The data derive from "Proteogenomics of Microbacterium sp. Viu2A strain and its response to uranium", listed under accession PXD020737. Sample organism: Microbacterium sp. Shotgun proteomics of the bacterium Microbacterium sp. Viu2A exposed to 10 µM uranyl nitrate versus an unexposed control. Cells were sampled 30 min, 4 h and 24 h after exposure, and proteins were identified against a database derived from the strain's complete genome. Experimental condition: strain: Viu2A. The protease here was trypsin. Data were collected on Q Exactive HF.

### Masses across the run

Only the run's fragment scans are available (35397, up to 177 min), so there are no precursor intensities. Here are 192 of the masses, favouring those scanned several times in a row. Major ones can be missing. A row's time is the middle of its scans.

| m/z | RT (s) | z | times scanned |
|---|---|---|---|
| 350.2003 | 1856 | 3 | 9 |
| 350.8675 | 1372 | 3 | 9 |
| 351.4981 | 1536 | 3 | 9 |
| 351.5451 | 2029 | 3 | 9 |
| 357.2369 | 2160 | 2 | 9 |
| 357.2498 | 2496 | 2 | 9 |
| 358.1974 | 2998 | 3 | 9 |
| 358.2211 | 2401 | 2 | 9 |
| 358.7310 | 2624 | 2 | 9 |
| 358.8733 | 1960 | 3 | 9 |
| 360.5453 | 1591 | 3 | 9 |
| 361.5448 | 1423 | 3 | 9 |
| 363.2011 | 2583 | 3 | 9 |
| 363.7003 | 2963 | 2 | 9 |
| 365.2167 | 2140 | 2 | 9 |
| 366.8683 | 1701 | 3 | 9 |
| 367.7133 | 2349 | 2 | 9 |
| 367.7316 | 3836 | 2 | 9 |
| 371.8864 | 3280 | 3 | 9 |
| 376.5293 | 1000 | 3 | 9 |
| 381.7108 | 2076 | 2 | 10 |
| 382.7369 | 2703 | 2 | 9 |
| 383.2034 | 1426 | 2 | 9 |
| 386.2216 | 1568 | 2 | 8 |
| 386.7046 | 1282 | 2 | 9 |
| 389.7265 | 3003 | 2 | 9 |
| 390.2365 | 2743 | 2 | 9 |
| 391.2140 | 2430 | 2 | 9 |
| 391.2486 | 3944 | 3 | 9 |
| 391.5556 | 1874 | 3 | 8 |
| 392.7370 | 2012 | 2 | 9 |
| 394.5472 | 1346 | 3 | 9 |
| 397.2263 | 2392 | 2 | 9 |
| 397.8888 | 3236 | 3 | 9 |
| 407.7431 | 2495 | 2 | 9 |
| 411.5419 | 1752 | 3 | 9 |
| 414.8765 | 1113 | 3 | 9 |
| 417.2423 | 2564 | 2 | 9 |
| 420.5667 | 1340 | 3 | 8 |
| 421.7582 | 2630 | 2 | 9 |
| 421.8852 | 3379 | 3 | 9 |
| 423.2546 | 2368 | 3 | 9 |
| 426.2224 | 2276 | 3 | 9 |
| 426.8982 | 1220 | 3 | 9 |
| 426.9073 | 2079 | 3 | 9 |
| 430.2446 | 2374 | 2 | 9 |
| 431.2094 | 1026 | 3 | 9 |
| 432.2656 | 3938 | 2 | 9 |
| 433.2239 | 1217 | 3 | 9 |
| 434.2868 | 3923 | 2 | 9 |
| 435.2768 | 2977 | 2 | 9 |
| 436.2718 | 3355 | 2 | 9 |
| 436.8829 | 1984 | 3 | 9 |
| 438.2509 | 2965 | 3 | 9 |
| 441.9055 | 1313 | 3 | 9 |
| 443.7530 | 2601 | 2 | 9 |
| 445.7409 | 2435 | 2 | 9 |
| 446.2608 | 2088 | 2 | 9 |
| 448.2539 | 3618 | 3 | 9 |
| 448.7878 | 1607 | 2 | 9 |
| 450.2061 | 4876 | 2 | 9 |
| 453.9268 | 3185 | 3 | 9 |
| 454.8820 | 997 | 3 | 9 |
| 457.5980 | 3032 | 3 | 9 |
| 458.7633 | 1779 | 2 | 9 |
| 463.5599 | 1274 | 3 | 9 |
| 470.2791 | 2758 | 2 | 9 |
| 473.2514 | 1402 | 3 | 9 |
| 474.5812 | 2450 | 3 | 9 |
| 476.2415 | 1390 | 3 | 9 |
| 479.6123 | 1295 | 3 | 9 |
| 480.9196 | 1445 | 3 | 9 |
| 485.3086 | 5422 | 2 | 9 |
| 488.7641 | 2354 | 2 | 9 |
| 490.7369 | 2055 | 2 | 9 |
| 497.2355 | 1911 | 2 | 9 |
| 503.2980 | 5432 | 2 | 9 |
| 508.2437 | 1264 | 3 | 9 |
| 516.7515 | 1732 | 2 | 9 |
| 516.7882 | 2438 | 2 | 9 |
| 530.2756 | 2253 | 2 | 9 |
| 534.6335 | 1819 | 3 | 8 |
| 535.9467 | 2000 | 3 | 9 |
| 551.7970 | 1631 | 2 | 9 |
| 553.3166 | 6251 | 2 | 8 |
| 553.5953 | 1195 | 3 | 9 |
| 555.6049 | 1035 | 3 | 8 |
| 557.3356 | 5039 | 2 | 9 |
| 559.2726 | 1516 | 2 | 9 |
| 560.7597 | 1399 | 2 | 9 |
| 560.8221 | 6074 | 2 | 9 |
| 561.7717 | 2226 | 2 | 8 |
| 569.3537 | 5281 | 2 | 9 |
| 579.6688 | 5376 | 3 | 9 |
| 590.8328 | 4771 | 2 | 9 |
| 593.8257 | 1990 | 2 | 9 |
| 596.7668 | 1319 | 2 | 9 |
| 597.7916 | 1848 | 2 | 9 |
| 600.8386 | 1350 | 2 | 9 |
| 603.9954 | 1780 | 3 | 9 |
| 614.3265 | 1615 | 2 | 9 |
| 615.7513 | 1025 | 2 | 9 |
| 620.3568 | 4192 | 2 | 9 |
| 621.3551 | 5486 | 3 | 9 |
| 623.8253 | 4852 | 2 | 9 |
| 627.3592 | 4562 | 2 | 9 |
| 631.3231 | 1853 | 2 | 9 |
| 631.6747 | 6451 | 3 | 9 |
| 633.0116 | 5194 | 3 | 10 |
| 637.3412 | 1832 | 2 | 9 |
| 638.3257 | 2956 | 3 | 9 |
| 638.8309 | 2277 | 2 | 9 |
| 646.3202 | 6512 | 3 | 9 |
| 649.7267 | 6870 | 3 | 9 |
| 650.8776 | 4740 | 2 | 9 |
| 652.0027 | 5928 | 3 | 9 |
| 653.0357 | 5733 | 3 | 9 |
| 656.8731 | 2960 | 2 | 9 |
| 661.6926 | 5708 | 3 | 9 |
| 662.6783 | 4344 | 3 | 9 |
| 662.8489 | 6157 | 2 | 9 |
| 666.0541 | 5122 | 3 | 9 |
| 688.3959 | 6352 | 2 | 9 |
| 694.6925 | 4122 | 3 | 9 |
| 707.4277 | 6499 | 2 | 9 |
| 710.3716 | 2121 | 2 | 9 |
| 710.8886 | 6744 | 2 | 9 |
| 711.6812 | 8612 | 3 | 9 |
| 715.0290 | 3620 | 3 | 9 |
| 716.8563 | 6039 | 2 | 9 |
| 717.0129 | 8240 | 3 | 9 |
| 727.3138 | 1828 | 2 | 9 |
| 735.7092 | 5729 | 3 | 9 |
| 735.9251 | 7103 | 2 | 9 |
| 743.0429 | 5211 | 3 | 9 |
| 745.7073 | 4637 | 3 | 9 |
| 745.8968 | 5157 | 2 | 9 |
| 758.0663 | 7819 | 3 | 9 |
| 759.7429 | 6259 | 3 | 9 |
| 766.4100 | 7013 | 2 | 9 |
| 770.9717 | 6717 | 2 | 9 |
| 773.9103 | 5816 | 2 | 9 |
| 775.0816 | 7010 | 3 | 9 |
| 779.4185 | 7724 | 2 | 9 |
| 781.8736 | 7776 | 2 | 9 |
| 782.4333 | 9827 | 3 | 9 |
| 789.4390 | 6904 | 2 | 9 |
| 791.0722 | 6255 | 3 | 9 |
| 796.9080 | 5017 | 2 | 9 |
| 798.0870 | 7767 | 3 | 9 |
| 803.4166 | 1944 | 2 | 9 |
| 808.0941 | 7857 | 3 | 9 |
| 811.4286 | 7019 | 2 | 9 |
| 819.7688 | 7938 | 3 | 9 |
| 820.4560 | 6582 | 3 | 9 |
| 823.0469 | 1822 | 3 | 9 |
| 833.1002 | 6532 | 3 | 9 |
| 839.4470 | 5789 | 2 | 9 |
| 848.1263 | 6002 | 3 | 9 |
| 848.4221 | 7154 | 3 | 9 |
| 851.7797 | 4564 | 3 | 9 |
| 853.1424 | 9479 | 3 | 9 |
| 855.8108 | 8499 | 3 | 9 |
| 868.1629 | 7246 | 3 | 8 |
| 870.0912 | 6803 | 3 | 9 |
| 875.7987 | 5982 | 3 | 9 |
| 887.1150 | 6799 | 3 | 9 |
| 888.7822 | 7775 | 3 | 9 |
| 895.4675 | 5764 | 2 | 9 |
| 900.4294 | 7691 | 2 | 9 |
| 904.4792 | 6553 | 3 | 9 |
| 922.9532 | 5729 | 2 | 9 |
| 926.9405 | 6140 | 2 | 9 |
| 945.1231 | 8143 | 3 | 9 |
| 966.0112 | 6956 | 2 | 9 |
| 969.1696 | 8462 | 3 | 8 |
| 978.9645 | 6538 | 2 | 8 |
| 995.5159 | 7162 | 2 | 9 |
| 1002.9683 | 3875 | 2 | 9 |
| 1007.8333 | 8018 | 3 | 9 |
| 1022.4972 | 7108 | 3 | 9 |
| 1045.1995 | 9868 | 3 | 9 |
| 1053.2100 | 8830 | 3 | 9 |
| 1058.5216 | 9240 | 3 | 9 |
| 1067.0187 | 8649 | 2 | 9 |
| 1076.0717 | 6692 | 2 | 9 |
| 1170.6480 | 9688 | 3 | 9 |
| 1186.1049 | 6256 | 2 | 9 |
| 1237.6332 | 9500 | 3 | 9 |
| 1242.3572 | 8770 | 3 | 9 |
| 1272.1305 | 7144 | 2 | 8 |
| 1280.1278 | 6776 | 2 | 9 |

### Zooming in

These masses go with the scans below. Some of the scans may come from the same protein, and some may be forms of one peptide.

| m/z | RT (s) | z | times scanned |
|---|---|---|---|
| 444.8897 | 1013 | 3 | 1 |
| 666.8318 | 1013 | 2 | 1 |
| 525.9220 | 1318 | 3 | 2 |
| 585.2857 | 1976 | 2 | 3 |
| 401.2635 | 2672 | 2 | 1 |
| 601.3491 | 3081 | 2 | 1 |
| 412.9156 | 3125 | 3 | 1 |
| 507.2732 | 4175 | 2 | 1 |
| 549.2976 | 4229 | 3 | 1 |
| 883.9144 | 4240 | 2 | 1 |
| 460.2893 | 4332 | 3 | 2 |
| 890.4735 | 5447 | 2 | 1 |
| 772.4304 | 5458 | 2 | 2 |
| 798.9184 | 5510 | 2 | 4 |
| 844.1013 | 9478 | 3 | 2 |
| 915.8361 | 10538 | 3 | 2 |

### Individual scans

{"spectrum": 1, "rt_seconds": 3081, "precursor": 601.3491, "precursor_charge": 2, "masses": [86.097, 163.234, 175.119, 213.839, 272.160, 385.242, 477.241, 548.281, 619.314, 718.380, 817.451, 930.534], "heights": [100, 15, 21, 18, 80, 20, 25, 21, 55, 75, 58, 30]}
Fragment ions: 86.10 -> L/I immonium; 272.16 -> b3; 718.38 -> y8; 817.45 -> y9; 619.31 -> y7; 930.53 -> y10; 477.24 -> y5; 175.12 -> y1; 548.28 -> y6; 385.24 -> b4
Assignment: SAIIVVAAGSGTR
Assignment confidence: confident
Other contenders: n/a
From: Bifunctional enzyme IspD/IspF (ispDF, A0AAD3ZZ30, Microbacterium maritypicum)

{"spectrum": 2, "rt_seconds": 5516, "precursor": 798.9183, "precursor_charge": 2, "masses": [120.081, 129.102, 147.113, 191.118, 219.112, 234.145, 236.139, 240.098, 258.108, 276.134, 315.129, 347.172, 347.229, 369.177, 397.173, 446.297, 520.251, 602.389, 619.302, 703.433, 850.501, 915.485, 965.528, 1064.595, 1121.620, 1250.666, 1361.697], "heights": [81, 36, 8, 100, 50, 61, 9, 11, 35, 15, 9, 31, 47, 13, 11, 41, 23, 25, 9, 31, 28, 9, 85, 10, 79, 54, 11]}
Fragment ions: 191.12 -> a2; 965.53 -> y9; 120.08 -> F immonium; 1121.62 -> y11; 234.15 -> y2; 1250.67 -> y12; 219.11 -> b2; 347.23 -> y3; 446.30 -> y4; 129.10 -> y1-H2O; 258.11 -> int. QE; 347.17 -> b3; 703.43 -> y7; 850.50 -> y8; 602.39 -> y6; 276.13 -> int. FQ; 1361.70 -> y13-NH3; 240.10 -> int. QE-H2O; 1064.60 -> y10; 315.13 -> int. QEG; 147.11 -> y1
Assignment: AFQEGVDFTGVVLSK
Assignment confidence: confident
Other contenders: n/a
From: Signal recognition particle protein (ffh, A0ACD4B1I5, Microbacterium maritypicum)

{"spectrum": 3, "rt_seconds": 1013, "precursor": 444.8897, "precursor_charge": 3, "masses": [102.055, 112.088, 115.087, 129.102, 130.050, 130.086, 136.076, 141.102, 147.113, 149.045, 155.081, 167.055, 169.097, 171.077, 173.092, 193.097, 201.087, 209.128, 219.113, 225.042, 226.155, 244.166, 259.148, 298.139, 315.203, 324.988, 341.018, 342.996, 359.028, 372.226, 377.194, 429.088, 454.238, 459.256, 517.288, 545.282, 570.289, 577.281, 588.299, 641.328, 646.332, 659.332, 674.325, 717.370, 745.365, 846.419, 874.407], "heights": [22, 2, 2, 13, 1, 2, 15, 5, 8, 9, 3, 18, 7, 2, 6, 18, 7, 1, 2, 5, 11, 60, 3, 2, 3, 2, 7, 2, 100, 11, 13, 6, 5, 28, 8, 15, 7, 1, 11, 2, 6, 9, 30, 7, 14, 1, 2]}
Fragment ions: 244.17 -> y2; 674.33 -> b6; 459.26 -> y5; 102.06 -> E immonium; 193.10 -> a2; 545.28 -> b5; 136.08 -> Y immonium; 745.37 -> b7; 129.10 -> y1-H2O; 377.19 -> b3; 372.23 -> y4; 588.30 -> y6; 226.16 -> y2-H2O; 659.33 -> y7; 517.29 -> a5; 147.11 -> y1; 717.37 -> a7; 201.09 -> int. AE; 570.29 -> y6-H2O; 169.10 -> int. PA; 646.33 -> a6; 173.09 -> int. AE-CO; 141.10 -> int. PA-CO; 454.24 -> int. RPAE; 315.20 -> y3; 112.09 -> R-NH3 immonium; 874.41 -> b8; 130.09 -> y1-NH3; 298.14 -> int. PAE; 641.33 -> y7-H2O
Assignment: GYRPAEAESGAPK
Assignment confidence: confident
Other contenders: n/a
From: DEAD/DEAH box helicase (F6W70_11925, A0AAD3X2T5, Microbacterium maritypicum)

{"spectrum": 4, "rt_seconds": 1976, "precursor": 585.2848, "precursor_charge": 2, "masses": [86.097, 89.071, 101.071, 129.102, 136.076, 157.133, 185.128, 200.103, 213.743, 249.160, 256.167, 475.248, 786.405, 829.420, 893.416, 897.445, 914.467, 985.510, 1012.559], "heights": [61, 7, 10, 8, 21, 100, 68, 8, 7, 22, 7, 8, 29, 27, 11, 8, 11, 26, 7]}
Fragment ions: nothing assigned
Assignment: no peptide assigned

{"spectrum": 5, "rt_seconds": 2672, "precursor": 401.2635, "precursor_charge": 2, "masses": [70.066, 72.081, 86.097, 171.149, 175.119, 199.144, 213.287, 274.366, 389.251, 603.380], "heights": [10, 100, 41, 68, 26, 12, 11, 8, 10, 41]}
Fragment ions: 72.08 -> V immonium; 171.15 -> a2; 603.38 -> y5; 86.10 -> L/I immonium; 175.12 -> y1; 199.14 -> b2; 389.25 -> y3
Assignment: VVTLITR
Assignment confidence: probable
Other contenders: n/a
From: DEAD/DEAH box helicase (F6W70_11925, A0AAD3X2T5, Microbacterium maritypicum)

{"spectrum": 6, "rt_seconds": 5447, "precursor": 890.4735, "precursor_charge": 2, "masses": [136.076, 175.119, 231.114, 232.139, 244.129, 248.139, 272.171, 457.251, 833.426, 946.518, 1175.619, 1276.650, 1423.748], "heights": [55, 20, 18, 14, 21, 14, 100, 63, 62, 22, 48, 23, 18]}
Fragment ions: 457.25 -> y4; 833.43 -> y8; 136.08 -> Y immonium; 1175.62 -> y11; 1276.65 -> y12; 946.52 -> y9; 244.13 -> b3; 175.12 -> y1; 1423.75 -> y13; 232.14 -> y2
Assignment: SVGLFTTQIYGGVPQGR
Assignment confidence: confident
Other contenders: n/a
From: DEAD/DEAH box helicase (F6W70_11925, A0AAD3X2T5, Microbacterium maritypicum)

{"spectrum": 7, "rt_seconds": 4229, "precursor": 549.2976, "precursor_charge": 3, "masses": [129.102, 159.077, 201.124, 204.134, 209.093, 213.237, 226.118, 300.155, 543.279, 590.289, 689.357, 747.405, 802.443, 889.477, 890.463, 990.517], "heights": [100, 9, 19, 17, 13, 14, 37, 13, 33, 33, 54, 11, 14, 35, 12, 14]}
Fragment ions: 129.10 -> y1-H2O; 689.36 -> y6; 226.12 -> b2-H2O; 889.48 -> y8; 590.29 -> y5; 543.28 -> b5; 201.12 -> int. SL; 204.13 -> y2; 802.44 -> y7; 990.52 -> y9; 300.16 -> int. ADI
Assignment: DKADILTSLVDRDGK
Assignment confidence: confident
Other contenders: n/a
From: DEAD/DEAH box helicase (F6W70_11925, A0AAD3X2T5, Microbacterium maritypicum)

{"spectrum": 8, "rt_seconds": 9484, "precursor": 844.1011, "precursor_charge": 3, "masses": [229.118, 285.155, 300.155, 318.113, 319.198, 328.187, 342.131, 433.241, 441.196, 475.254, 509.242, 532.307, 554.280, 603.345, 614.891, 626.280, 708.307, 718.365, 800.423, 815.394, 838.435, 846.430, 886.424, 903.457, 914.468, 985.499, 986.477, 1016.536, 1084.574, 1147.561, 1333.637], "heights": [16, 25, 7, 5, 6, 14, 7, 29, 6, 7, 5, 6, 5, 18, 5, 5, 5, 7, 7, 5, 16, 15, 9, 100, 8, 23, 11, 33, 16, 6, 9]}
Fragment ions: 903.46 -> y9; 1016.54 -> y10; 433.24 -> y4; 285.16 -> b3; 985.50 -> b9; 603.35 -> y6; 838.44 -> b8; 1084.57 -> b10; 229.12 -> int. EV; 846.43 -> y8; 328.19 -> int. VID; 1333.64 -> y13; 886.42 -> y9-NH3; 475.25 -> int. FVID; 342.13 -> int. PDE; 718.37 -> y7; 300.16 -> int. IDA; 532.31 -> y5; 441.20 -> int. PDEV; 319.20 -> y3; 1147.56 -> y11; 554.28 -> int. PDEVL; 626.28 -> b6; 708.31 -> b7-NH3; 318.11 -> int. DAM
Assignment: AVNPDEVLFVIDAMIGQDAVNTAK
Assignment confidence: confident
Other contenders: n/a
From: Signal recognition particle protein (ffh, A0ACD4B1I5, Microbacterium maritypicum)

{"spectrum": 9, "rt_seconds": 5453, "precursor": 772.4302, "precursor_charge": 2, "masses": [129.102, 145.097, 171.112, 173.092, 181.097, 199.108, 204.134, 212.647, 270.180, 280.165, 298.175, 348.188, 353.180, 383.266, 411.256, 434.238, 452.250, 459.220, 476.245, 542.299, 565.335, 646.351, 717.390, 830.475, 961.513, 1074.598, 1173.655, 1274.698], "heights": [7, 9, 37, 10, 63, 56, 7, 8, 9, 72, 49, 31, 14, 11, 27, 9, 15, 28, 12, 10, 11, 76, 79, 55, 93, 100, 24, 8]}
Fragment ions: 1074.60 -> y11; 961.51 -> y10; 717.39 -> y8; 646.35 -> y7; 280.17 -> int. PTV-H2O; 181.10 -> int. PT-H2O; 199.11 -> int. PT; 830.48 -> y9; 298.18 -> int. PTV; 171.11 -> int. GL; 348.19 -> y4; 459.22 -> y5-NH3; 411.26 -> int. PTVI; 1173.66 -> y12; 452.25 -> b5-H2O; 353.18 -> b4-H2O; 476.25 -> y5; 565.34 -> b6-H2O; 173.09 -> b2; 542.30 -> int. PTVIM; 145.10 -> a2; 1274.70 -> y13; 204.13 -> y2; 129.10 -> y1-H2O
Assignment: TAPTVIMLAGLQGSGK
Assignment confidence: confident
Other contenders: n/a
From: Signal recognition particle protein (ffh, A0ACD4B1I5, Microbacterium maritypicum)

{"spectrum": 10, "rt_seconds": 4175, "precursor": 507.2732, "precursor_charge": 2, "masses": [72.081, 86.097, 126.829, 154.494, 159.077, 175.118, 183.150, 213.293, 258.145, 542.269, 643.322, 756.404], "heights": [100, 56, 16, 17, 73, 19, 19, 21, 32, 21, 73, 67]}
Fragment ions: 72.08 -> V immonium; 159.08 -> b2; 643.32 -> y5; 756.40 -> y6; 86.10 -> L/I immonium; 258.15 -> b3; 542.27 -> y4; 175.12 -> y1
Assignment: TGVLTFGYR
Assignment confidence: confident
Other contenders: n/a
From: DivIVA domain-containing protein (PWF71_08850, A0AAJ5V8V8, Microbacterium maritypicum)

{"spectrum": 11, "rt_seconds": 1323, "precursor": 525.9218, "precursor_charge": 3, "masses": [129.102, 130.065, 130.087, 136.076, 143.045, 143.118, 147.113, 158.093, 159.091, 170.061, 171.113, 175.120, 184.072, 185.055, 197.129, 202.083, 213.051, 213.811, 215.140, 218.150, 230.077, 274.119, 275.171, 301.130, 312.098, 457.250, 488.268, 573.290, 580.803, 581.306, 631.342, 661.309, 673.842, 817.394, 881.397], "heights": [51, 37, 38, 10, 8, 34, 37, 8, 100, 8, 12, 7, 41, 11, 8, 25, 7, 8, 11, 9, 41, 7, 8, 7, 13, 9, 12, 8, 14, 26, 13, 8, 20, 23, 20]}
Fragment ions: 159.09 -> W immonium; 129.10 -> y1-H2O; 230.08 -> b2; 130.09 -> y1-NH3; 147.11 -> y1; 202.08 -> a2; 673.84 -> y13^2; 580.80 -> y12^2; 631.34 -> y7; 488.27 -> y10^2; 218.15 -> y2; 275.17 -> y3; 301.13 -> int. WN; 213.05 -> b2-NH3
Assignment: NDWNATSRPASTGAK
Assignment confidence: confident
Other contenders: n/a
From: DEAD/DEAH box helicase (F6W70_11925, A0AAD3X2T5, Microbacterium maritypicum)

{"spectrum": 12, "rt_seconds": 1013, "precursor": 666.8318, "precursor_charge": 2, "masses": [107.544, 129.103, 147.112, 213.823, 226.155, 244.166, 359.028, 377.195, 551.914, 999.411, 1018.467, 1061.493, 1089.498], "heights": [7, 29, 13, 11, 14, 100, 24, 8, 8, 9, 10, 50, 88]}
Same neutral mass as scan 3, in a different charge state and at about the same time. The peaks in common include scan 3's b3, y1 and y2.
Fragment ions: 244.17 -> y2; 1089.50 -> b11; 129.10 -> y1-H2O; 226.16 -> y2-H2O; 147.11 -> y1; 1018.47 -> b10; 377.20 -> b3
Assignment: GYRPAEAESGAPK
Assignment confidence: probable
Other contenders: n/a
From: DEAD/DEAH box helicase (F6W70_11925, A0AAD3X2T5, Microbacterium maritypicum)

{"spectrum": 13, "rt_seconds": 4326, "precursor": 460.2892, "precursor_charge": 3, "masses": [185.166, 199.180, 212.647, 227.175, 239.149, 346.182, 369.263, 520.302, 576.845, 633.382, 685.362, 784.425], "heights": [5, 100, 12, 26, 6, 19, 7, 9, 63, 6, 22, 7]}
Fragment ions: 199.18 -> a2; 576.85 -> y11^2; 227.18 -> b2; 685.36 -> y7; 346.18 -> y4; 520.30 -> y10^2; 784.43 -> y8; 633.38 -> y12^2
Assignment: LIIVRVPLEGGGR
Assignment confidence: confident
Other contenders: n/a
From: DUF3117 domain-containing protein (NMQ05_11755, A0ACD4B2Q2, Microbacterium maritypicum)

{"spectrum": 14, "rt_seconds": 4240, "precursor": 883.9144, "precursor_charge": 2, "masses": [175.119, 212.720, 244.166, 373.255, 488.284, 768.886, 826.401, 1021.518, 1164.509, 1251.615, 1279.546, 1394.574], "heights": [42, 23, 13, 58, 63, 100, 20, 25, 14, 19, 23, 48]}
Fragment ions: 768.89 -> y13^2; 488.28 -> y4; 373.26 -> y3; 1394.57 -> b12; 175.12 -> y1; 1021.52 -> y9; 1279.55 -> b11; 826.40 -> y14^2; 1251.62 -> y11; 1164.51 -> b10
Assignment: DDERTEFALSDDVVR
Assignment confidence: confident
Other contenders: n/a
From: FHA domain-containing protein (PWF71_14210, A0AAJ5VA24, Microbacterium maritypicum)

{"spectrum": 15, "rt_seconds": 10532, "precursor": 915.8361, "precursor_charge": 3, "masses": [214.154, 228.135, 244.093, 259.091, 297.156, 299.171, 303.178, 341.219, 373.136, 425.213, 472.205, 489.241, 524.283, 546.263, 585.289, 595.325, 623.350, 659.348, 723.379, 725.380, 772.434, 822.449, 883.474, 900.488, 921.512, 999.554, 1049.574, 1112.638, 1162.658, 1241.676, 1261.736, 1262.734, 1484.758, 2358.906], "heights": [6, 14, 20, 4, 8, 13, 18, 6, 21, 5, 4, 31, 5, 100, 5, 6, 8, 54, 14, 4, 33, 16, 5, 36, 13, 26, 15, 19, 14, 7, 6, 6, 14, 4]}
Fragment ions: 546.26 -> y5; 659.35 -> y6; 900.49 -> y8; 772.43 -> y7; 489.24 -> y4; 999.55 -> y9; 373.14 -> int. NEE; 244.09 -> int. NE; 1112.64 -> y10; 303.18 -> y2; 822.45 -> b8; 1049.57 -> b10; 228.14 -> int. LN; 723.38 -> b7; 1162.66 -> b11; 1484.76 -> y13; 921.51 -> b9; 299.17 -> b3; 623.35 -> int. PAQQVV; 297.16 -> int. PAQ; 1241.68 -> y11; 1262.73 -> b12 isotope; 1261.74 -> b12; 341.22 -> int. VQI; 595.33 -> b6; 883.47 -> y8-NH3; 425.21 -> int. PAQQ; 524.28 -> int. PAQQV; 259.09 -> int. EE; 472.21 -> int. VNEE
Assignment: ALNPAQQVVQIVNEELVQILGGEQR
Assignment confidence: confident
Other contenders: n/a
From: Signal recognition particle protein (ffh, A0ACD4B1I5, Microbacterium maritypicum)

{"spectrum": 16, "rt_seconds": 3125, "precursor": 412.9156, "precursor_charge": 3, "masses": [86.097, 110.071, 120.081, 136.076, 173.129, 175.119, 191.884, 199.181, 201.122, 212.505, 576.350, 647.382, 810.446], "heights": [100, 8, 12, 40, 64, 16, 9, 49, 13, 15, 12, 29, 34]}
Fragment ions: 86.10 -> L/I immonium; 173.13 -> int. LS-CO; 199.18 -> a2; 136.08 -> Y immonium; 810.45 -> y7; 647.38 -> y6; 175.12 -> y1; 201.12 -> int. LS; 576.35 -> y5
Assignment: LLSLYATATKR
Assignment confidence: probable
Other contenders: n/a
From: Type I pantothenate kinase (coaA, A0ACD4B8N1, Microbacterium maritypicum)

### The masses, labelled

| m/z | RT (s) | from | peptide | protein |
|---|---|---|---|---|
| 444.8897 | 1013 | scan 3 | GYRPAEAESGAPK | DEAD/DEAH box helicase (A0AAD3X2T5) |
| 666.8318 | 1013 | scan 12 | GYRPAEAESGAPK | DEAD/DEAH box helicase (A0AAD3X2T5) |
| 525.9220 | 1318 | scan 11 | NDWNATSRPASTGAK | DEAD/DEAH box helicase (A0AAD3X2T5) |
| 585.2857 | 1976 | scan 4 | not assigned | - |
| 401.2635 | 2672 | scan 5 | VVTLITR | DEAD/DEAH box helicase (A0AAD3X2T5) |
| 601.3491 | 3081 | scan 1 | SAIIVVAAGSGTR | ispDF |
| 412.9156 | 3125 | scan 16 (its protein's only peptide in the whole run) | LLSLYATATKR | coaA (rests on one peptide) |
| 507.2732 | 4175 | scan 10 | TGVLTFGYR | DivIVA domain-containing protein (A0AAJ5V8V8) |
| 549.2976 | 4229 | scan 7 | DKADILTSLVDRDGK | DEAD/DEAH box helicase (A0AAD3X2T5) |
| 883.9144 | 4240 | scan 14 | DDERTEFALSDDVVR | FHA domain-containing protein (A0AAJ5VA24) |
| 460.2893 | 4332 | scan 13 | LIIVRVPLEGGGR | DUF3117 domain-containing protein (A0ACD4B2Q2) |
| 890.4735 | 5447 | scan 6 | SVGLFTTQIYGGVPQGR | DEAD/DEAH box helicase (A0AAD3X2T5) |
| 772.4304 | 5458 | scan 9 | TAPTVIMLAGLQGSGK | ffh |
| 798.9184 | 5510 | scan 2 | AFQEGVDFTGVVLSK | ffh |
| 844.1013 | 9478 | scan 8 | AVNPDEVLFVIDAMIGQDAVNTAK | ffh |
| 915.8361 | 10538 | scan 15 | ALNPAQQVVQIVNEELVQILGGEQR | ffh |

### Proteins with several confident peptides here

- Scans 2, 8, 9 and 15: 4 peptides of Signal recognition particle protein (ffh, A0ACD4B1I5, Microbacterium maritypicum). These scans cover residues 69-93, 100-115 and 215-253 of its 519 residues.
- Scans 3, 5, 6, 7, 11 and 12: 5 peptides of DEAD/DEAH box helicase (F6W70_11925, A0AAD3X2T5, Microbacterium maritypicum). These scans cover residues 75-87, 325-339, 466-482, 596-610 and 708-714 of its 758 residues.